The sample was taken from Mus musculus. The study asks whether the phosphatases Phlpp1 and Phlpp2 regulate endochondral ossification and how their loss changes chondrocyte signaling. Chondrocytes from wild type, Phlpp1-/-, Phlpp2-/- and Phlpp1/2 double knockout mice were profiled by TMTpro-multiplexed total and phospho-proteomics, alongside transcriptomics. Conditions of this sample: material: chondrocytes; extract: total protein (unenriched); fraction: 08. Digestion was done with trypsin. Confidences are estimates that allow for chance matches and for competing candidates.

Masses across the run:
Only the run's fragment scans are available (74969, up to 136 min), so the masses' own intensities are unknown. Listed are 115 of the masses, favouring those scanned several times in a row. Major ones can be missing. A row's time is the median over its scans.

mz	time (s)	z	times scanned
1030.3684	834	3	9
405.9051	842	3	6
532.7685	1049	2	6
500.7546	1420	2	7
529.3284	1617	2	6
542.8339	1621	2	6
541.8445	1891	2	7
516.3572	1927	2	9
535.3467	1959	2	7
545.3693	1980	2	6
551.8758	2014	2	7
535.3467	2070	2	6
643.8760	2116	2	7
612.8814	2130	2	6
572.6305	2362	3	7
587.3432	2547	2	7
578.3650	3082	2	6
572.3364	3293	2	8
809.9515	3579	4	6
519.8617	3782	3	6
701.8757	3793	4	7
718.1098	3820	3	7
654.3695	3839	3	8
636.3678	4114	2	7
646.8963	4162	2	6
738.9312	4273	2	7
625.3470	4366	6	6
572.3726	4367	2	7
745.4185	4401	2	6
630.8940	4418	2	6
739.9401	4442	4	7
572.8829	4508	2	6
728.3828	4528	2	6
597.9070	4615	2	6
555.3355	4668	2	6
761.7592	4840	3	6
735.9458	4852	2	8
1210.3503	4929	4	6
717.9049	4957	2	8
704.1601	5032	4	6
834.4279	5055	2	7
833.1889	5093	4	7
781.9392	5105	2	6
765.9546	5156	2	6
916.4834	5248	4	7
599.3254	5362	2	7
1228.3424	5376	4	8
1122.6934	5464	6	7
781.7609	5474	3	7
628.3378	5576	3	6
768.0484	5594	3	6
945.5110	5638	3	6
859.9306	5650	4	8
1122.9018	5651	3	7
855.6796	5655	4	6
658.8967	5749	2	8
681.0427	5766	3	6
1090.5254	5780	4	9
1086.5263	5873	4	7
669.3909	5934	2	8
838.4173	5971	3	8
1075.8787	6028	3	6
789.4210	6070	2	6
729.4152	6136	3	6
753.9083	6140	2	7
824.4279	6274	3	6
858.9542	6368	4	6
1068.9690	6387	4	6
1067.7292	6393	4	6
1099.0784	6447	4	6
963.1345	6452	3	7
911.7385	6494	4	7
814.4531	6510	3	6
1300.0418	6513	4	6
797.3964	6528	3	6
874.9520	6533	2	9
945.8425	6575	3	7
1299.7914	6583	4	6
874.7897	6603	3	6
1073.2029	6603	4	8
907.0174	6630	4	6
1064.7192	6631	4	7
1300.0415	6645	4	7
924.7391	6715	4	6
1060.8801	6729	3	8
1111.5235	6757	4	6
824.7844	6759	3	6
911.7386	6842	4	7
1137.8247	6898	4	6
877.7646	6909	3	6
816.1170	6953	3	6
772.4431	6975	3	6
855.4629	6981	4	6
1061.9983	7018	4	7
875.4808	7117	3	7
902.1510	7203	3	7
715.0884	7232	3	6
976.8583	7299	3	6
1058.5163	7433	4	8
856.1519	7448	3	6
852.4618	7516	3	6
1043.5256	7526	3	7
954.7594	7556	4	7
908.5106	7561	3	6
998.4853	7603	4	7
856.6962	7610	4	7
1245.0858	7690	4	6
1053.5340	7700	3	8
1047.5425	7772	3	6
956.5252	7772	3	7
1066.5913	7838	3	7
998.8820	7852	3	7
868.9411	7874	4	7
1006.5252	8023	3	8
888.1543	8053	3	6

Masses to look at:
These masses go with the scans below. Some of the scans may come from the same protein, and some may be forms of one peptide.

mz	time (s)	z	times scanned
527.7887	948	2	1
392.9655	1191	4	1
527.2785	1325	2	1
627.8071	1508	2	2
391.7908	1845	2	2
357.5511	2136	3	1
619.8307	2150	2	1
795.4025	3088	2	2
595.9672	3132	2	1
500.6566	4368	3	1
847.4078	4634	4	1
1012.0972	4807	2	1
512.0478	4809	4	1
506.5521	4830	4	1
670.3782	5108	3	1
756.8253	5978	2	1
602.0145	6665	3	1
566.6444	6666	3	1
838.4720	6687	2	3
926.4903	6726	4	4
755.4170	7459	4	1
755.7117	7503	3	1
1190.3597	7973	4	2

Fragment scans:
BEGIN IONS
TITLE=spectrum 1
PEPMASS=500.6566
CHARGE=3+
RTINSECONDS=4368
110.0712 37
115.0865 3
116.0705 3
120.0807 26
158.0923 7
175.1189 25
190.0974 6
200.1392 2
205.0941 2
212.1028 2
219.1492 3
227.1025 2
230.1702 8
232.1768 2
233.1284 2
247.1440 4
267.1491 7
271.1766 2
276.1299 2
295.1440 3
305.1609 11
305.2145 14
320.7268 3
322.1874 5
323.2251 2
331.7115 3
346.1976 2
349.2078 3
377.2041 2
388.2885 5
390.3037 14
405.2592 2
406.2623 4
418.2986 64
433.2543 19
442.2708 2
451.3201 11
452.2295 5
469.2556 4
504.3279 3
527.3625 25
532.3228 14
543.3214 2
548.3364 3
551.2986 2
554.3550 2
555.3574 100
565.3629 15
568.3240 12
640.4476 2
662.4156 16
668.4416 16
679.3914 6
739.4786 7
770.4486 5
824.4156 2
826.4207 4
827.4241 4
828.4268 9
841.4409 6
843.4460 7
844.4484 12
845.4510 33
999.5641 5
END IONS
Fragment ions: H immonium 110.0712 | internal PN 212.1028 | tag ion 305.2145 | internal HLA 322.1874 | y3(2+) 331.7115 | a1 390.3037 | b1 418.2986 | y1 451.3201 | a2 527.3625 | y2-NH3 548.3364 | b2 555.3574 | y2 565.3629 | a3 640.4476 | y3 662.4156 | b3 668.4416 | b4 739.4786
Call: (+304.21)-LHLAVPNK(+304.21)
Assignment confidence: 99%
From: GTP-binding protein 4 (Gtpbp4, Q99ME9)

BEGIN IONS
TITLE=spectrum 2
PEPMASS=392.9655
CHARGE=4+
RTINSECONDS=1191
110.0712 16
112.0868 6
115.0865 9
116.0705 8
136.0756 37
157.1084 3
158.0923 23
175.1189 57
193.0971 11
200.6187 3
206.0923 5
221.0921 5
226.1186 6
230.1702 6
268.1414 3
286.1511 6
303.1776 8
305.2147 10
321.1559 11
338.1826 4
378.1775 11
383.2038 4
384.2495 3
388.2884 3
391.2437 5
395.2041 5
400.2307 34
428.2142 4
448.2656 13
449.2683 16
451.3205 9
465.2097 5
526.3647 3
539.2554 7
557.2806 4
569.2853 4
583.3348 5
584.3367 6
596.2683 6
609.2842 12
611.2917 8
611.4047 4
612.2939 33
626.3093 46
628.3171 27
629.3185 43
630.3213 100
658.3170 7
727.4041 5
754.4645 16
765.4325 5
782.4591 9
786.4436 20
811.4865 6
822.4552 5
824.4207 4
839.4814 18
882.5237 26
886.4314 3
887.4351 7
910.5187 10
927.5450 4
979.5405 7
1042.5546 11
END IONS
Fragment ions: H immonium 110.0712 | R-NH3 immonium 112.0868 | y1-H2O 157.1084 | y1-NH3 158.0923 | y1 175.1189 | y3(2+) 200.6187 | y2-NH3 286.1511 | y2 303.1776 | tag ion 305.2147 | y3-NH3 383.2038 | y3 400.2307 | a4 754.4645 | b4-NH3 765.4325 | b4 782.4591 | a5 811.4865 | b5-NH3 822.4552 | b5 839.4814 | a6 882.5237 | b6 910.5187
Call: (+304.21)-SRPHGAC(+57.02)VPQR
Assignment confidence: 99%
From: Latent-transforming growth factor beta-binding protein 3 (Ltbp3, Q61810)

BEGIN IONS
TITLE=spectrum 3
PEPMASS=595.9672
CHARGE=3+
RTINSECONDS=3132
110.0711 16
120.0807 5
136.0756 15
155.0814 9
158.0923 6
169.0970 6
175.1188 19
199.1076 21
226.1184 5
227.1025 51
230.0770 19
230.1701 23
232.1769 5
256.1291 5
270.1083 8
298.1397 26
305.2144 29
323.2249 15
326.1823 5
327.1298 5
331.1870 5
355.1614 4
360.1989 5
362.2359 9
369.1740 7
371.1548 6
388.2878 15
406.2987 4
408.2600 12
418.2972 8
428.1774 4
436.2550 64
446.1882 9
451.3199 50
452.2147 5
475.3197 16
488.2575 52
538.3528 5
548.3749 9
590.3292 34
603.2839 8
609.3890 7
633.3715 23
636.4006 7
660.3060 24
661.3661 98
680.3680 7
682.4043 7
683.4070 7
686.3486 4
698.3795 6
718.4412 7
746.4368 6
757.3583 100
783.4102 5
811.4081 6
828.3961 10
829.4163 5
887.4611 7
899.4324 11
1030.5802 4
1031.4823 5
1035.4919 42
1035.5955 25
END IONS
Fragment ions: internal PG 155.0814 | y1-NH3 158.0923 | internal AP 169.0970 | y1 175.1188 | internal PE-CO 199.1076 | internal PGA 226.1184 | internal PE 227.1025 | internal GDG 230.0770 | internal PGD 270.1083 | internal APE 298.1397 | tag ion 305.2144 | internal PGDG 327.1298 | internal GAPE 355.1614 | y4 360.1989 | internal APEA 369.1740 | a1 408.2600 | b1 436.2550 | internal PGAPE 452.2147 | y6 488.2575 | b3 590.3292 | y7 603.2839 | a4 633.3715 | y8 660.3060 | b4 661.3661 | y9 757.3583 | y10 828.3961 | b6 887.4611 | y11 899.4324
Call: (+304.21)-MPGAPEAAPGDGAGAGR
Assignment confidence: 99%
From: Rho-associated protein kinase 2 (Rock2, P70336)

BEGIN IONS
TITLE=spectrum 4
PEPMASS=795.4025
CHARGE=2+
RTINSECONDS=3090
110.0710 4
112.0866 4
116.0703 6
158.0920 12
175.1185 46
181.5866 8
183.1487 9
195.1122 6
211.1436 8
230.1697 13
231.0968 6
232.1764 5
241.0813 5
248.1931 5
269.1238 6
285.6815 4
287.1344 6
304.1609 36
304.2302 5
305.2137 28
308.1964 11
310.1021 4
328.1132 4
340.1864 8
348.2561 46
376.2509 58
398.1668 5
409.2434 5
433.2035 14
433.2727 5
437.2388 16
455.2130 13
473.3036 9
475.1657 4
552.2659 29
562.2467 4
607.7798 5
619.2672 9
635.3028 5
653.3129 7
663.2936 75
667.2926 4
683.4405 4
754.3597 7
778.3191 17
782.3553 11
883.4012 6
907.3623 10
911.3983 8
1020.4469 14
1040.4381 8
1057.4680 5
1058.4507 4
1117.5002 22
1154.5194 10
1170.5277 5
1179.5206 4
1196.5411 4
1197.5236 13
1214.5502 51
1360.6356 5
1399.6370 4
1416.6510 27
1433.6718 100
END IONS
Fragment ions: R-NH3 immonium 112.0866 | y1-NH3 158.0920 | y1 175.1185 | internal PL-CO 183.1487 | internal PP 195.1122 | internal PL 211.1436 | internal TE 231.0968 | y2-NH3 287.1344 | y2 304.1609 | tag ion 305.2137 | internal PPL 308.1964 | internal PLE 340.1864 | a1 348.2561 | b1 376.2509 | y3 433.2035 | internal PPLE 437.2388 | internal PLED 455.2130 | b2 473.3036 | internal EDTE 475.1657 | internal PPLED 552.2659 | y4 562.2467 | y10(2+) 607.7798 | internal PPLEDT 653.3129 | y5 663.2936 | b4 683.4405 | y6 778.3191 | y7 907.3623 | y8 1020.4469 | y9 1117.5002 | y10-H2O 1196.5411 | y10-NH3 1197.5236 | y10 1214.5502
Call: (+304.21)-APPLEDTEEER
Assignment confidence: 99%
From: Latent-transforming growth factor beta-binding protein 3 (Ltbp3, Q61810)

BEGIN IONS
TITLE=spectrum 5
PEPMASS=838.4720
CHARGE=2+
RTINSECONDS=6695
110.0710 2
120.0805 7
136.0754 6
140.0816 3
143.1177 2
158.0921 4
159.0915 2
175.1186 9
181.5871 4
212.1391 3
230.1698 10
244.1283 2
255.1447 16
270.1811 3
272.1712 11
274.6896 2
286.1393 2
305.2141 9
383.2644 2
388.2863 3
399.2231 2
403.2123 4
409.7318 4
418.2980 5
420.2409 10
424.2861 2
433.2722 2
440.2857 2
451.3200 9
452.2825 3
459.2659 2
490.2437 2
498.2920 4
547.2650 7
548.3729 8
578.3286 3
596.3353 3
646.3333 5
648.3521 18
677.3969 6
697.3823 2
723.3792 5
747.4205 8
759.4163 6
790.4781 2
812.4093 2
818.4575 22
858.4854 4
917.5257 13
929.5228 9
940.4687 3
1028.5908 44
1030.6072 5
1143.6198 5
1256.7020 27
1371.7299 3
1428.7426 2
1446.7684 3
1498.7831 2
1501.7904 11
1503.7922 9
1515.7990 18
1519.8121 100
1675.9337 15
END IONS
Fragment ions: y1-NH3 158.0921 | y1 175.1186 | internal VGS 244.1283 | y2-NH3 255.1447 | internal VAV 270.1811 | y2 272.1712 | internal DVA 286.1393 | tag ion 305.2141 | internal VAVL 383.2644 | internal LDVA 399.2231 | y3 403.2123 | b1 420.2409 | y4 490.2437 | y5 547.2650 | y6 646.3333 | b3 648.3521 | b4 747.4205 | y7 759.4163 | b5 818.4575 | y8 858.4854 | b6 917.5257 | y9 929.5228 | y10 1028.5908 | b7 1030.6072 | y11 1143.6198 | y12 1256.7020 | p 1675.9337
Call: (+304.21)-DLDVAVLVGSMPR
Assignment confidence: 99%
From: Malate dehydrogenase, cytoplasmic (Mdh1, P14152)

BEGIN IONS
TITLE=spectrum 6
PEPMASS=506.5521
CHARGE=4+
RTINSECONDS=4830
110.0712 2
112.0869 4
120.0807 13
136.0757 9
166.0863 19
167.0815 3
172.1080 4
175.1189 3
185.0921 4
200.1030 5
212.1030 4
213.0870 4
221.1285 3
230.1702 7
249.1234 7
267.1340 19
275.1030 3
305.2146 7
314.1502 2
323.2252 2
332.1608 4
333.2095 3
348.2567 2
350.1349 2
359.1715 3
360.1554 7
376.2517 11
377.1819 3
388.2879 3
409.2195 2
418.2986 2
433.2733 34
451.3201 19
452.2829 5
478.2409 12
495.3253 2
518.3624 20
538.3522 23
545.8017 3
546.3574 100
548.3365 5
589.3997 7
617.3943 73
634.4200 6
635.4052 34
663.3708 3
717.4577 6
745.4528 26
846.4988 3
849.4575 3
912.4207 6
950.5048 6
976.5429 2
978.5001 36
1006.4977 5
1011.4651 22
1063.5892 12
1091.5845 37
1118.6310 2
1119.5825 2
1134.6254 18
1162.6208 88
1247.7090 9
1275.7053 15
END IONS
Fragment ions: R-NH3 immonium 112.0869 | internal PS-H2O 167.0815 | internal PS 185.0921 | tag ion 305.2146 | y1 451.3201 | y2 538.3522 | y3-H2O 617.3943 | y3 635.4052 | b4 849.4575 | a5 950.5048 | b5 978.5001 | a6 1063.5892 | b6 1091.5845 | a7 1134.6254 | b7 1162.6208 | a8 1247.7090 | b8 1275.7053
Call: (+304.21)-RVC(+57.02)EEIAIIPSK(+304.21)
Assignment confidence: 99%
From: Small ribosomal subunit protein eS17 (Rps17, P63276)

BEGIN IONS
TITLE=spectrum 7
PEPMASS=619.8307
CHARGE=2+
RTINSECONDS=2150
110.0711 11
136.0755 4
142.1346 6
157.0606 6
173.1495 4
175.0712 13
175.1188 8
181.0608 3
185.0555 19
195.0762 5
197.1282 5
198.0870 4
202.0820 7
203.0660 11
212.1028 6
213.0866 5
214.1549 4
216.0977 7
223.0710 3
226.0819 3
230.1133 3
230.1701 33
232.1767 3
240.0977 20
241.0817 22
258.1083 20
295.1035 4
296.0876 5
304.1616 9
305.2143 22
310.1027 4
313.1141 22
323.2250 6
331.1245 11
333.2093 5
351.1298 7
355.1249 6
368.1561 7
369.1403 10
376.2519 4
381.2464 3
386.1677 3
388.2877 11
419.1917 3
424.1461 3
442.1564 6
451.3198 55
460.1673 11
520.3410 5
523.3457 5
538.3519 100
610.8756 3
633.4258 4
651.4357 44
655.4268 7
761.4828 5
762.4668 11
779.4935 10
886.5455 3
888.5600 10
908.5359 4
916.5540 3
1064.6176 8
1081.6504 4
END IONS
Fragment ions: a2 175.0712 | b2-H2O 185.0555 | internal SQ-H2O 198.0870 | b2 203.0660 | internal SQ 216.0977 | internal QE-CO 230.1133 | internal QE-H2O 240.0977 | internal QE 258.1083 | tag ion 305.2143 | b3-H2O 313.1141 | b3 331.1245 | internal QEQ-H2O 368.1561 | y4-H2O(2+) 381.2464 | internal QEQ 386.1677 | b4-H2O 442.1564 | y1 451.3198 | b4 460.1673 | y2-H2O 520.3410 | y2 538.3519 | y3-H2O 633.4258 | y3 651.4357 | y4-H2O 761.4828 | y4-NH3 762.4668 | y4 779.4935 | y5 908.5359
Call: DSQEQLSK(+304.21)
Assignment confidence: 99%
From: Rho-associated protein kinase 2 (Rock2, P70336)

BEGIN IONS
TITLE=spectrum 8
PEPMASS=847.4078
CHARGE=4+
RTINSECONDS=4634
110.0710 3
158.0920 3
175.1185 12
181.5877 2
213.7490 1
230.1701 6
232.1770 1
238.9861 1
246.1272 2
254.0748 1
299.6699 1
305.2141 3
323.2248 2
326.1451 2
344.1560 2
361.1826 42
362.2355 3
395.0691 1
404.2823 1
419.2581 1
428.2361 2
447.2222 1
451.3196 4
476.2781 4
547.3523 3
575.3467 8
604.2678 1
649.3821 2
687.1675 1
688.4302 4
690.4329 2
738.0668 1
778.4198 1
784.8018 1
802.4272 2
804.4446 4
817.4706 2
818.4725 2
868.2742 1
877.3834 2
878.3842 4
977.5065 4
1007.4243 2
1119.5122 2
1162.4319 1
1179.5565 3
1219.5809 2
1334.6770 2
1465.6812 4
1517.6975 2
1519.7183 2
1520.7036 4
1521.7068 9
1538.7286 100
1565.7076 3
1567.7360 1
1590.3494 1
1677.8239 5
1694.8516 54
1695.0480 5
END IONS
Fragment ions: none made
Call: unassigned

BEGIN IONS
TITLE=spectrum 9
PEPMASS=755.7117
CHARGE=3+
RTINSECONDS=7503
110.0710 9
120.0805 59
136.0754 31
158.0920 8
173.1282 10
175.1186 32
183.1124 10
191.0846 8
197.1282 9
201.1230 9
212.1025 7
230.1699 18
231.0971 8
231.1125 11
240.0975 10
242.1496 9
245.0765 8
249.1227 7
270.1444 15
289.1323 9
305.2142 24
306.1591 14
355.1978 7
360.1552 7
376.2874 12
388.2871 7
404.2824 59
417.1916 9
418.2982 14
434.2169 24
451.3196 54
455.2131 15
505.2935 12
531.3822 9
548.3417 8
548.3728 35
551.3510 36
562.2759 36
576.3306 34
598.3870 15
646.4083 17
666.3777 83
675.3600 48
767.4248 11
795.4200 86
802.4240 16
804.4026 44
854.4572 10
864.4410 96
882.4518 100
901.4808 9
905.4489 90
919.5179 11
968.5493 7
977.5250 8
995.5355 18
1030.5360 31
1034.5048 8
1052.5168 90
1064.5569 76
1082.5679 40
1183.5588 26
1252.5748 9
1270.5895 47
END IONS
Fragment ions: F immonium 120.0805 | y1-NH3 158.0920 | internal SL-CO 173.1282 | y1 175.1186 | internal SL-H2O 183.1124 | internal SL 201.1230 | internal TE 231.0971 | internal FT-H2O 231.1125 | internal LQ 242.1496 | internal DE 245.0765 | internal FT 249.1227 | y2-NH3 289.1323 | tag ion 305.2142 | y2 306.1591 | a1 376.2874 | b1 404.2824 | y3-NH3 417.1916 | y3 434.2169 | b2 551.3510 | y4 562.2759 | b3 666.3777 | y5 675.3600 | a4 767.4248 | b4 795.4200 | y6 804.4026 | a5 854.4572 | b5-H2O 864.4410 | b5 882.4518 | y7 905.4489 | b6-H2O 977.5250 | b6 995.5355 | y8-H2O 1034.5048 | y8 1052.5168 | b7-H2O 1064.5569 | b7 1082.5679 | y9 1183.5588 | y10-H2O 1252.5748 | y10 1270.5895
Call: (+304.21)-VFDESLSMFTELQQMR
Assignment confidence: 99%
From: Peptidylprolyl isomerase domain and WD repeat-containing protein 1 (Ppwd1, Q8CEC6)

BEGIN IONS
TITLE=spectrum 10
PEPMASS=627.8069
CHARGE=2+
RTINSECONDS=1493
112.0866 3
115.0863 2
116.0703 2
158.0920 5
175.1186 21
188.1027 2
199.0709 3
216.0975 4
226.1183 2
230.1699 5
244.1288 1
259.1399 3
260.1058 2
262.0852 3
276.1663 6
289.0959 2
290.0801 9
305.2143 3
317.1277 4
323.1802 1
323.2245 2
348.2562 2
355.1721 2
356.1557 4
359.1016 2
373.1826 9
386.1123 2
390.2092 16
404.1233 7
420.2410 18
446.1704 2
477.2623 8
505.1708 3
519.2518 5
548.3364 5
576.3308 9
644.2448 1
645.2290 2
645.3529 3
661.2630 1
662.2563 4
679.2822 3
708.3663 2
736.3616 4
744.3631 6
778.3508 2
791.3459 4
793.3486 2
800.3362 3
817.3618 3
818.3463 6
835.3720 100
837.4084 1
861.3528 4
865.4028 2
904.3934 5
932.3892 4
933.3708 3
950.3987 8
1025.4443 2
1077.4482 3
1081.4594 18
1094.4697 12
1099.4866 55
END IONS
Fragment ions: R-NH3 immonium 112.0866 | y1-NH3 158.0920 | y1 175.1186 | internal NT-CO 188.1027 | internal NT 216.0975 | y2-NH3 259.1399 | internal VC(+57.02) 260.1058 | internal C(+57.02)E-CO 262.0852 | y2 276.1663 | internal C(+57.02)E 290.0801 | tag ion 305.2143 | internal GVC(+57.02) 317.1277 | y3-NH3 373.1826 | internal C(+57.02)EN-H2O 386.1123 | y3 390.2092 | internal C(+57.02)EN 404.1233 | b1 420.2410 | internal GVC(+57.02)E 446.1704 | b2 477.2623 | internal C(+57.02)ENT 505.1708 | y4 519.2518 | a3 548.3364 | b3 576.3308 | y5-NH3 662.2563 | y5 679.2822 | a4 708.3663 | b4 736.3616 | y6 778.3508 | y7-H2O 817.3618 | y7-NH3 818.3463 | y7 835.3720 | a5 837.4084 | b5 865.4028
Call: (+304.21)-N(+0.98)GVC(+57.02)ENTR
Assignment confidence: 99%
From: Latent-transforming growth factor beta-binding protein 3 (Ltbp3, Q61810)

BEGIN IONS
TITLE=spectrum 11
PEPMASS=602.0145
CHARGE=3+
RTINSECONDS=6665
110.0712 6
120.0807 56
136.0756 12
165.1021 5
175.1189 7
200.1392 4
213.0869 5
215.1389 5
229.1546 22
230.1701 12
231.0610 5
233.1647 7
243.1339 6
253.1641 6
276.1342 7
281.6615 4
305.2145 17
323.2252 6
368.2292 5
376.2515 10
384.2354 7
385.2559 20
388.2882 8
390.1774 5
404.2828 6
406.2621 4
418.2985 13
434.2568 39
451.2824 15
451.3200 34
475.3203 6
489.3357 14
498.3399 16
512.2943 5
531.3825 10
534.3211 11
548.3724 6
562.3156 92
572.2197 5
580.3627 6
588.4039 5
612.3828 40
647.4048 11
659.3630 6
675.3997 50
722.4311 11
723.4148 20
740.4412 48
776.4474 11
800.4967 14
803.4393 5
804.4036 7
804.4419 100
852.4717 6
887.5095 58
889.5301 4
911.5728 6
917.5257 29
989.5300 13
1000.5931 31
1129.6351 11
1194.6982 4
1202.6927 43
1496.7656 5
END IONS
Fragment ions: F immonium 120.0807 | internal LE-CO 215.1389 | y2 229.1546 | internal LE 243.1339 | internal FQ 276.1342 | tag ion 305.2145 | y3-NH3 368.2292 | internal NIR 384.2354 | y3 385.2559 | internal FQN 390.1774 | a1 406.2621 | b1 434.2568 | y4 498.3399 | internal QNIR 512.2943 | a2 534.3211 | b2 562.3156 | y5 612.3828 | a3 647.4048 | b3 675.3997 | y6-NH3 723.4148 | y6 740.4412 | a4 776.4474 | b4 804.4419 | y7 887.5095 | a5 889.5301 | b5 917.5257 | y8 1000.5931 | y9 1129.6351
Call: (+304.21)-EQLELFQNIRPL
Assignment confidence: 99%
From: GTP-binding protein 4 (Gtpbp4, Q99ME9)

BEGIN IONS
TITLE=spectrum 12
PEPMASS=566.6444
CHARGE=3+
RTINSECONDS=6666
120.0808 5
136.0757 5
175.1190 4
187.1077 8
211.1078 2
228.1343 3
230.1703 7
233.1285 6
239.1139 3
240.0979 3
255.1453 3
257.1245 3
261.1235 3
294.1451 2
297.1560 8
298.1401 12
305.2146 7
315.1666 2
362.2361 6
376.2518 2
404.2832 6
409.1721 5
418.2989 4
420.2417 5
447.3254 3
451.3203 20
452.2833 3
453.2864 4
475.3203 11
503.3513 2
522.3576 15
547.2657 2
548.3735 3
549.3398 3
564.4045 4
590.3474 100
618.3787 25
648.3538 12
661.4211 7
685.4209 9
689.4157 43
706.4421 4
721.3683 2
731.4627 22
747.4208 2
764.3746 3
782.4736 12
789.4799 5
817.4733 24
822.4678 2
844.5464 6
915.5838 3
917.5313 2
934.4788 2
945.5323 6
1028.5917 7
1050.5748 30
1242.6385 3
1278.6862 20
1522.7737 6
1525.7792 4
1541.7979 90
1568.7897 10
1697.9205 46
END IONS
Fragment ions: none made
Call: unidentified

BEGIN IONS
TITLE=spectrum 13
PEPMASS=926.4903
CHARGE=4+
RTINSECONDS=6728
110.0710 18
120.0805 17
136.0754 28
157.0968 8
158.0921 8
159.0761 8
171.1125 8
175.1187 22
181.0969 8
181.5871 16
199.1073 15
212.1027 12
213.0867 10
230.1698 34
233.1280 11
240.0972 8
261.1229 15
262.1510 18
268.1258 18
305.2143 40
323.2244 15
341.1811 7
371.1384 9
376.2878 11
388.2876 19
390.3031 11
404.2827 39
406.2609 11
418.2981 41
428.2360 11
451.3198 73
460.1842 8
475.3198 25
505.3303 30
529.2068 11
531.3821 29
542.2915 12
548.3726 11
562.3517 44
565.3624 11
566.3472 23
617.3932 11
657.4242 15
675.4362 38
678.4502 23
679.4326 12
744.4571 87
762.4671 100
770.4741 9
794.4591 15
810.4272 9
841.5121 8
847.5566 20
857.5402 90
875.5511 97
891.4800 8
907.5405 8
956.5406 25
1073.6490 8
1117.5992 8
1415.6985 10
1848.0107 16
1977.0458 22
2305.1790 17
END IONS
Fragment ions: F immonium 120.0805 | Y immonium 136.0754 | tag ion 305.2143 | a1 390.3031 | b1 418.2981 | y1 451.3198 | b2 531.3821 | y2 566.3472 | b3 678.4502 | y3 679.4326 | y4 794.4591 | b4 841.5121 | y5 907.5405 | b5 956.5406 | b9 1415.6985 | b10 1848.0107 | b11 1977.0458
Call: (+304.21)-ILFYDSEQDK(+304.21)EQSNPYMVLDIDK(+304.21)
Assignment confidence: 99%
From: Rho-associated protein kinase 2 (Rock2, P70336)

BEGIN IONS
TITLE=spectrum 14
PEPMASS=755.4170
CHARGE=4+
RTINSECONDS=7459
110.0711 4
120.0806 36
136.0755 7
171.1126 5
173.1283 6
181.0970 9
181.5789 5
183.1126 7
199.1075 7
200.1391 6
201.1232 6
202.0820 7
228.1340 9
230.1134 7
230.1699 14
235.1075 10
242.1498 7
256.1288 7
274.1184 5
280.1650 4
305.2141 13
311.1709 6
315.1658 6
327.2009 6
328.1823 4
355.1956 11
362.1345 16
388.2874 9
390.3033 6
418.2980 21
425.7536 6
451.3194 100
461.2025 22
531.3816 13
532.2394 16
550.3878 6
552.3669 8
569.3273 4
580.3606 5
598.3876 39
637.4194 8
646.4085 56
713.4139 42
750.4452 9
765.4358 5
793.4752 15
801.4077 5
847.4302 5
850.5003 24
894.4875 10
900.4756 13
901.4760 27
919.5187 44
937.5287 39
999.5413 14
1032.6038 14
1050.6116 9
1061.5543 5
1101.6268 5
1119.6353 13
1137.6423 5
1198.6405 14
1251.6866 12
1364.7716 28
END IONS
Fragment ions: F immonium 120.0806 | internal PT-CO 171.1126 | internal SL-CO 173.1283 | internal PT-H2O 181.0970 | internal SL-H2O 183.1126 | internal PT 199.1075 | internal NL-CO 200.1391 | internal SL 201.1232 | internal SN 202.0820 | internal NL 228.1340 | internal TQ 230.1134 | internal LQ 242.1498 | tag ion 305.2141 | internal LSN 315.1658 | internal PTVG 355.1956 | a1 390.3033 | b1 418.2980 | y1 451.3194 | b2 531.3816 | y2 598.3876 | b3 646.4085 | y3 713.4139 | b4 793.4752 | b5 850.5003 | y5 901.4760 | b6-H2O 919.5187 | b6 937.5287 | b7-H2O 1032.6038 | b7 1050.6116 | b8-H2O 1119.6353 | b8 1137.6423 | y8 1198.6405 | b9 1251.6866 | b10 1364.7716
Call: (+304.21)-LLDFGSLSNLQVTQPTVGMN(+0.98)FK(+304.21)
Assignment confidence: 99%
From: Small ribosomal subunit protein eS17 (Rps17, P63276)

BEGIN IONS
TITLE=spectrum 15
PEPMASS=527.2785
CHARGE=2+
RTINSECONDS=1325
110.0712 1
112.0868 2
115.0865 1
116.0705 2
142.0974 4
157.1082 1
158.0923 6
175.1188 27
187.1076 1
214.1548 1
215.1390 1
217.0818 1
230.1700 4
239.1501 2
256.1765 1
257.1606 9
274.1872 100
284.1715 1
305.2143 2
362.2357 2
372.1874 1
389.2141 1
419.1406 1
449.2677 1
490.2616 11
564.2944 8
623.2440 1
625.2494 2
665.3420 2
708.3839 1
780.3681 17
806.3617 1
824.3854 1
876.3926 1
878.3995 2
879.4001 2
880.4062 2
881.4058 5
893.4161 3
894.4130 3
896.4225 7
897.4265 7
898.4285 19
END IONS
Fragment ions: R-NH3 immonium 112.0868 | y1-H2O 157.1082 | y1-NH3 158.0923 | y1 175.1188 | internal DT 217.0818 | y2-H2O 256.1765 | y2-NH3 257.1606 | y2 274.1872 | tag ion 305.2143 | b1 362.2357 | y3-NH3 372.1874 | y3 389.2141 | internal SDTD 419.1406 | b2 449.2677 | y4 490.2616 | b3 564.2944 | b4 665.3420 | b5 780.3681
Call: (+304.21)-GSDTDVR
Assignment confidence: 99%
From: Rho-associated protein kinase 2 (Rock2, P70336)

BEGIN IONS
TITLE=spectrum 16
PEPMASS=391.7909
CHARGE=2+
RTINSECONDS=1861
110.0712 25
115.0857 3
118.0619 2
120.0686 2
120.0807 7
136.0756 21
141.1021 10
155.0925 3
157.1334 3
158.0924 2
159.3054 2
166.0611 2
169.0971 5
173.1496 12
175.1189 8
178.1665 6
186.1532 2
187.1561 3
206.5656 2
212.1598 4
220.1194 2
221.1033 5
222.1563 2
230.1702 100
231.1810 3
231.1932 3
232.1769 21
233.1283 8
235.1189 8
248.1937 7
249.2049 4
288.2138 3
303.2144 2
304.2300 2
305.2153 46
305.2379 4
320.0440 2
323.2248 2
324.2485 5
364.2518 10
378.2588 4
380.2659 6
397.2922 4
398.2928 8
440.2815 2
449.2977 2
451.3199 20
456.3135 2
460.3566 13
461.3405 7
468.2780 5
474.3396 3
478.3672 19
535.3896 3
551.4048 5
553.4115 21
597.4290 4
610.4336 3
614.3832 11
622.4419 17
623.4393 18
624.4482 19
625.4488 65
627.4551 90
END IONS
Fragment ions: none made
Call: no reliable match

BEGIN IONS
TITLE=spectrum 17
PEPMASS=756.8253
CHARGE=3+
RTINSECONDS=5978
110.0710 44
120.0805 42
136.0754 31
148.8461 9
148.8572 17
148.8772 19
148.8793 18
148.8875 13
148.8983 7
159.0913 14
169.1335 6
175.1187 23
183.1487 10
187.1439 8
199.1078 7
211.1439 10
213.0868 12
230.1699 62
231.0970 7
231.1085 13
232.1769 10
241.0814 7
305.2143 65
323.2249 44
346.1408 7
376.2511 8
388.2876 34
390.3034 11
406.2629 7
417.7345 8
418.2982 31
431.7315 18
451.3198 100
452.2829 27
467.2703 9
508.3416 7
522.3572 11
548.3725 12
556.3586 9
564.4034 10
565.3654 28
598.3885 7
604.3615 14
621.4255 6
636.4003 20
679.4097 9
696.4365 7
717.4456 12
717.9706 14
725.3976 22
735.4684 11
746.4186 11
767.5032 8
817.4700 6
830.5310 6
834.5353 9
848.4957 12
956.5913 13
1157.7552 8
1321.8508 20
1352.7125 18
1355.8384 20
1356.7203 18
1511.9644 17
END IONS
Fragment ions: F immonium 120.0805 | tag ion 305.2143 | y1 451.3198 | b1 452.2829 | b4(2+) 556.3586 | b2 565.3654 | y3 636.4003 | b3 679.4097 | b7(2+) 717.9706 | y4 735.4684 | b8(2+) 767.5032 | y5 834.5353 | y8 1157.7552 | b6 1321.8508
Call: (+304.21)-FINK(+304.21)PLIVVANK(+304.21)
Assignment confidence: 98%
From: GTP-binding protein 4 (Gtpbp4, Q99ME9)

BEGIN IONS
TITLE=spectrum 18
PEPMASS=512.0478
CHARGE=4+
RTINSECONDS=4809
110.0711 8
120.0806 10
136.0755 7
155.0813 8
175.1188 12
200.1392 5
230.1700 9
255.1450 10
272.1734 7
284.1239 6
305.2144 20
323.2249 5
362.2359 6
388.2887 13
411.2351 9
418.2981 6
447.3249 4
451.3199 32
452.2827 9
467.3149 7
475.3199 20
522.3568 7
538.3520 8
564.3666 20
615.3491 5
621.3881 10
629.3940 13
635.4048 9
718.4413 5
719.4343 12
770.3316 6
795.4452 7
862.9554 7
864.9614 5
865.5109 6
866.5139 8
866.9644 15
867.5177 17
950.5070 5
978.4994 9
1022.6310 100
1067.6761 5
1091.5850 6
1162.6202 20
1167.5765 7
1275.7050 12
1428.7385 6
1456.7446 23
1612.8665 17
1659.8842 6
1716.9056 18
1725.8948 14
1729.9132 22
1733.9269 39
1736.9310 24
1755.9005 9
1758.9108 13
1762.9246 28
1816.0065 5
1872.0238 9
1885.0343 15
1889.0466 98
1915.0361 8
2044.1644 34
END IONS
Fragment ions: none made
Call: unknown

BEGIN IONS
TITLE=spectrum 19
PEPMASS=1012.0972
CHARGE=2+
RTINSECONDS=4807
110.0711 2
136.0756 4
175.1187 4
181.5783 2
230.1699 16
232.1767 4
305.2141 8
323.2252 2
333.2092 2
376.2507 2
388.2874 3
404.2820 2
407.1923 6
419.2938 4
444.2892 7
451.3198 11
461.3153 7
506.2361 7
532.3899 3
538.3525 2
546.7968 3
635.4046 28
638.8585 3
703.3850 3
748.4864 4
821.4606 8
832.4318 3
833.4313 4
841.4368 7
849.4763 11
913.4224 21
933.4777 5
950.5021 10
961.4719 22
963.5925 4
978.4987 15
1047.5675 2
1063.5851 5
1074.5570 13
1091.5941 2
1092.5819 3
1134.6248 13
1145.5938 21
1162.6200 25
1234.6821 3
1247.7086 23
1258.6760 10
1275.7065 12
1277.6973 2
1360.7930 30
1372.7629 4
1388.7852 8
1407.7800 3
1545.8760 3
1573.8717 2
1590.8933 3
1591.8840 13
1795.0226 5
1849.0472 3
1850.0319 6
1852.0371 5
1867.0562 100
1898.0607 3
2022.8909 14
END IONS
Same neutral mass as scan 6, at another charge and at about the same time. Shared peaks include that scan's b5, b7, b8, y1, y2 and y3.
Fragment ions: tag ion 305.2141 | y1 451.3198 | b1 461.3153 | a2 532.3899 | y2 538.3525 | y3 635.4046 | b3-NH3 703.3850 | y4 748.4864 | b4-NH3 832.4318 | a5 950.5021 | b5-NH3 961.4719 | b5 978.4987 | b6-NH3 1074.5570 | a7 1134.6248 | b7-NH3 1145.5938 | b7 1162.6200 | a8 1247.7086 | b8-NH3 1258.6760 | b8 1275.7065 | a9 1360.7930 | b9 1388.7852
Call: (+304.21)-RVC(+57.02)EEIAIIPSK(+304.21)
Assignment confidence: 99%
From: Small ribosomal subunit protein eS17 (Rps17, P63276)

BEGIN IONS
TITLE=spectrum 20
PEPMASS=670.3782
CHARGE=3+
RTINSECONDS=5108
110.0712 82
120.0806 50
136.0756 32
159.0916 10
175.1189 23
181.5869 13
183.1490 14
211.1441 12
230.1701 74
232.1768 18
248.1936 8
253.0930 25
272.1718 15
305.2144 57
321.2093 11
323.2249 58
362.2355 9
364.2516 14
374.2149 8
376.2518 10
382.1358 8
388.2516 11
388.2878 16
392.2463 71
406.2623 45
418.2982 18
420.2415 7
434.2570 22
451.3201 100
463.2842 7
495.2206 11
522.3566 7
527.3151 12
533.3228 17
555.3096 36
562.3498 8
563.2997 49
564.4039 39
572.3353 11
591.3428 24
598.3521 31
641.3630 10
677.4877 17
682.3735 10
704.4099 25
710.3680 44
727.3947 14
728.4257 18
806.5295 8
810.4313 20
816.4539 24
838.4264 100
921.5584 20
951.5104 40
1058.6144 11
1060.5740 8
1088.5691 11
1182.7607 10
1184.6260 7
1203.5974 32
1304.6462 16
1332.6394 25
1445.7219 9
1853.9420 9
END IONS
Fragment ions: H immonium 110.0712 | F immonium 120.0806 | internal HD 253.0930 | tag ion 305.2144 | internal HDE 382.1358 | a1 406.2623 | b1 434.2570 | y1 451.3201 | internal IHDE 495.2206 | b2 563.2997 | y2 564.4039 | y3 677.4877 | a3 682.3735 | b3 710.3680 | y4 806.5295 | a4 810.4313 | b4 838.4264 | y5 921.5584 | b5 951.5104 | y6 1058.6144 | a6 1060.5740 | b6 1088.5691 | b7 1203.5974 | a8 1304.6462 | b8 1332.6394 | b9 1445.7219
Call: (+304.21)-EEFQIHDELLK(+304.21)
Assignment confidence: 99%
From: Paladin (Pald1, P70261)

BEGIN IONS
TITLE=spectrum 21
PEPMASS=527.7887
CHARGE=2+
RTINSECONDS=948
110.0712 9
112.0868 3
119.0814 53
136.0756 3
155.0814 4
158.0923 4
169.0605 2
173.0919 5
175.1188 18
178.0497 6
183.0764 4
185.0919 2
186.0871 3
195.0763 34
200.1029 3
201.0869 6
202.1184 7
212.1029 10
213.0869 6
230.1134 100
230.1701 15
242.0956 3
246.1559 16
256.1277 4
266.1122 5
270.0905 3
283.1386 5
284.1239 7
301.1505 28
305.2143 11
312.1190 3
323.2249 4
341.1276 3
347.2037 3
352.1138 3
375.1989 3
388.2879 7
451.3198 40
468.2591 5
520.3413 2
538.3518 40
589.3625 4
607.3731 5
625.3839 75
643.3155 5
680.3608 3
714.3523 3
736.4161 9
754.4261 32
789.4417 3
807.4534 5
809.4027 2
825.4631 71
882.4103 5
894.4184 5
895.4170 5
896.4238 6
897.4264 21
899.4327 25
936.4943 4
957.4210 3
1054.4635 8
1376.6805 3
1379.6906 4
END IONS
Fragment ions: internal AE-CO 173.0919 | internal AE-H2O 183.0764 | internal QA 200.1029 | internal AE 201.0869 | a2 202.1184 | b2-H2O 212.1029 | b2-NH3 213.0869 | b2 230.1134 | b3-H2O 283.1386 | b3-NH3 284.1239 | b3 301.1505 | tag ion 305.2143 | y1 451.3198 | y6-H2O(2+) 468.2591 | y2-H2O 520.3413 | y2 538.3518 | y3-H2O 607.3731 | y3 625.3839 | y4-H2O 736.4161 | y4 754.4261 | y5-H2O 807.4534 | y5 825.4631 | y6-NH3 936.4943
Call: TQAESSK(+304.21)
Assignment confidence: 99%
From: Rho-associated protein kinase 2 (Rock2, P70336)

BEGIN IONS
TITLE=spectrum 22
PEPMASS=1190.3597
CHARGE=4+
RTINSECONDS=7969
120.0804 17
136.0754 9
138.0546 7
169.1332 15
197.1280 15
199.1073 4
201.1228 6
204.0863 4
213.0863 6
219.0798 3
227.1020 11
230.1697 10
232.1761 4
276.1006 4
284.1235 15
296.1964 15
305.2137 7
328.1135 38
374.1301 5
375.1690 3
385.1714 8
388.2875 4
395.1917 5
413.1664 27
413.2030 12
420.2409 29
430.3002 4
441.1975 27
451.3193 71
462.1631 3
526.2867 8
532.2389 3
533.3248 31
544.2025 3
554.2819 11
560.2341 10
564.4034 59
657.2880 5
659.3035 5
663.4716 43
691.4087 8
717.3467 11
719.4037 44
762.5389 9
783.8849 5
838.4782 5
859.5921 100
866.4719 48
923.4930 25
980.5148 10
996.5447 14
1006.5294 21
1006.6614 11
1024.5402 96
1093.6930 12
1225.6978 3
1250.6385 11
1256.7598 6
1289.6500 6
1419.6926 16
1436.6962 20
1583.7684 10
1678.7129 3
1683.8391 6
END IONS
Fragment ions: F immonium 120.0804 | Y immonium 136.0754 | internal VP-CO 169.1332 | internal VP 197.1280 | internal TP 199.1073 | internal IS 201.1228 | internal PD 213.0863 | internal SM 219.0798 | internal PE 227.1020 | internal SMG 276.1006 | internal PEG 284.1235 | internal PVV 296.1964 | tag ion 305.2137 | internal PDD 328.1135 | internal SDGN 374.1301 | internal VSMG 375.1690 | internal GTPE 385.1714 | internal PEGE 413.1664 | b1 420.2409 | y5(2+) 430.3002 | internal PDDL 441.1975 | y1 451.3193 | b2 533.3248 | internal PDDLL 554.2819 | internal PEGEF 560.2341 | y2 564.4034 | internal PEGEFV 659.3035 | y3 663.4716 | a3 691.4087 | internal PDDLLY 717.3467 | b3 719.4037 | y4 762.5389 | a4 838.4782 | y5 859.5921 | b4 866.4719 | b5 923.4930 | a6 996.5447 | b6-H2O 1006.5294 | y6 1006.6614 | b6 1024.5402 | y7 1093.6930 | b8 1250.6385 | y8 1256.7598 | b9-H2O 1289.6500 | b10 1436.6962 | b11 1583.7684
Call: (+304.21)-DIWFGTPEGEFVSMGVISDGNSYGVPDDLLYSFPVVIK(+304.21)
Assignment confidence: 90%
From: Malate dehydrogenase, cytoplasmic (Mdh1, P14152)

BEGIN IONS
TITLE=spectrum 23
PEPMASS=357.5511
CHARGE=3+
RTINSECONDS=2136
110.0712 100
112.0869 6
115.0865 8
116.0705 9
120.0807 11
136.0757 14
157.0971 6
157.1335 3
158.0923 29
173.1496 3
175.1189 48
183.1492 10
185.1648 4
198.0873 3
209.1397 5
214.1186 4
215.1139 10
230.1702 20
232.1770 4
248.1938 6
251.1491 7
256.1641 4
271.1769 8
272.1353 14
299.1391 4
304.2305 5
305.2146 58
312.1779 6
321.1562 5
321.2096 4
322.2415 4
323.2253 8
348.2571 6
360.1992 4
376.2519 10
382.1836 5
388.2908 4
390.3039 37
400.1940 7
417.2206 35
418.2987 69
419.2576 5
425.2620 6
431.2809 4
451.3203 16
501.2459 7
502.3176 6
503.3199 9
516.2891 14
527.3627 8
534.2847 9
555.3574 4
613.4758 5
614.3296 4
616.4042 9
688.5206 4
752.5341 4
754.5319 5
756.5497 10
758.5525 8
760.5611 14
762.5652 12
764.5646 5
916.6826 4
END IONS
Fragment ions: H immonium 110.0712 | R-NH3 immonium 112.0869 | internal VG 157.0971 | y1-NH3 158.0923 | y1 175.1189 | y2-NH3 215.1139 | y3-NH3 272.1353 | tag ion 305.2146 | y4 360.1992 | a1 390.3039 | y5-NH3 400.1940 | y5 417.2206 | b1 418.2987 | y6 516.2891 | a2 527.3627 | b2 555.3574
Call: (+304.21)-LHVGAGGR
Assignment confidence: 99%
From: Latent-transforming growth factor beta-binding protein 3 (Ltbp3, Q61810)

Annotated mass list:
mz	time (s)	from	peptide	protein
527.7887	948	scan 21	TQAESSK(+304.21)	Rock2
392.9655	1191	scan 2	(+304.21)-SRPHGAC(+57.02)VPQR	Ltbp3
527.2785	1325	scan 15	(+304.21)-GSDTDVR	Rock2
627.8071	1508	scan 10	(+304.21)-N(+0.98)GVC(+57.02)ENTR	Ltbp3
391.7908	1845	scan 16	unknown	-
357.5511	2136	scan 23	(+304.21)-LHVGAGGR	Ltbp3
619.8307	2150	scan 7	DSQEQLSK(+304.21)	Rock2
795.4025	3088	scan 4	(+304.21)-APPLEDTEEER	Ltbp3
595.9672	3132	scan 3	(+304.21)-MPGAPEAAPGDGAGAGR	Rock2
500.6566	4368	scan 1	(+304.21)-LHLAVPNK(+304.21)	Gtpbp4
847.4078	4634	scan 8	unknown	-
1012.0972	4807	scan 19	(+304.21)-RVC(+57.02)EEIAIIPSK(+304.21)	Rps17
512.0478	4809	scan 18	unknown	-
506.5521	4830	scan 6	(+304.21)-RVC(+57.02)EEIAIIPSK(+304.21)	Rps17
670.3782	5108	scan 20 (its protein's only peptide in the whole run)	(+304.21)-EEFQIHDELLK(+304.21)	Pald1 (rests on one peptide)
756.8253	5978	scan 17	(+304.21)-FINK(+304.21)PLIVVANK(+304.21)	Gtpbp4
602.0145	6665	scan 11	(+304.21)-EQLELFQNIRPL	Gtpbp4
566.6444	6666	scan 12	unknown	-
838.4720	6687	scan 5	(+304.21)-DLDVAVLVGSMPR	Mdh1
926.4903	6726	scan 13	(+304.21)-ILFYDSEQDK(+304.21)EQSNPYMVLDIDK(+304.21)	Rock2
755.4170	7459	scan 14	(+304.21)-LLDFGSLSNLQVTQPTVGMN(+0.98)FK(+304.21)	Rps17
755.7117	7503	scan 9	(+304.21)-VFDESLSMFTELQQMR	Ppwd1
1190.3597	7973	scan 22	(+304.21)-DIWFGTPEGEFVSMGVISDGNSYGVPDDLLYSFPVVIK(+304.21)	Mdh1

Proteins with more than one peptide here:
- Scans 1, 11 and 17: 3 peptides of GTP-binding protein 4 (Gtpbp4, Q99ME9). These scans cover residues 267-290 and 360-367 of its 634 residues.
- Scans 2, 4, 10 and 23: 4 peptides of Latent-transforming growth factor beta-binding protein 3 (Ltbp3, Q61810). These scans cover residues 497-507, 646-653, 1045-1052 and 1241-1251 of its 1253 residues.
- Scans 3, 7, 13, 15 and 21: 5 peptides of Rho-associated protein kinase 2 (Rock2, P70336). These scans cover residues 10-26, 584-590, 998-1005, 1051-1057 and 1182-1204 of its 1388 residues.
- Scans 5 and 22: 2 peptides of Malate dehydrogenase, cytoplasmic (Mdh1, P14152). These scans cover residues 80-92 and 256-293 of its 334 residues.
- Scans 6, 14 and 19: 2 peptides of Small ribosomal subunit protein eS17 (Rps17, P63276). These scans cover residues 33-44 and 108-129 of its 135 residues.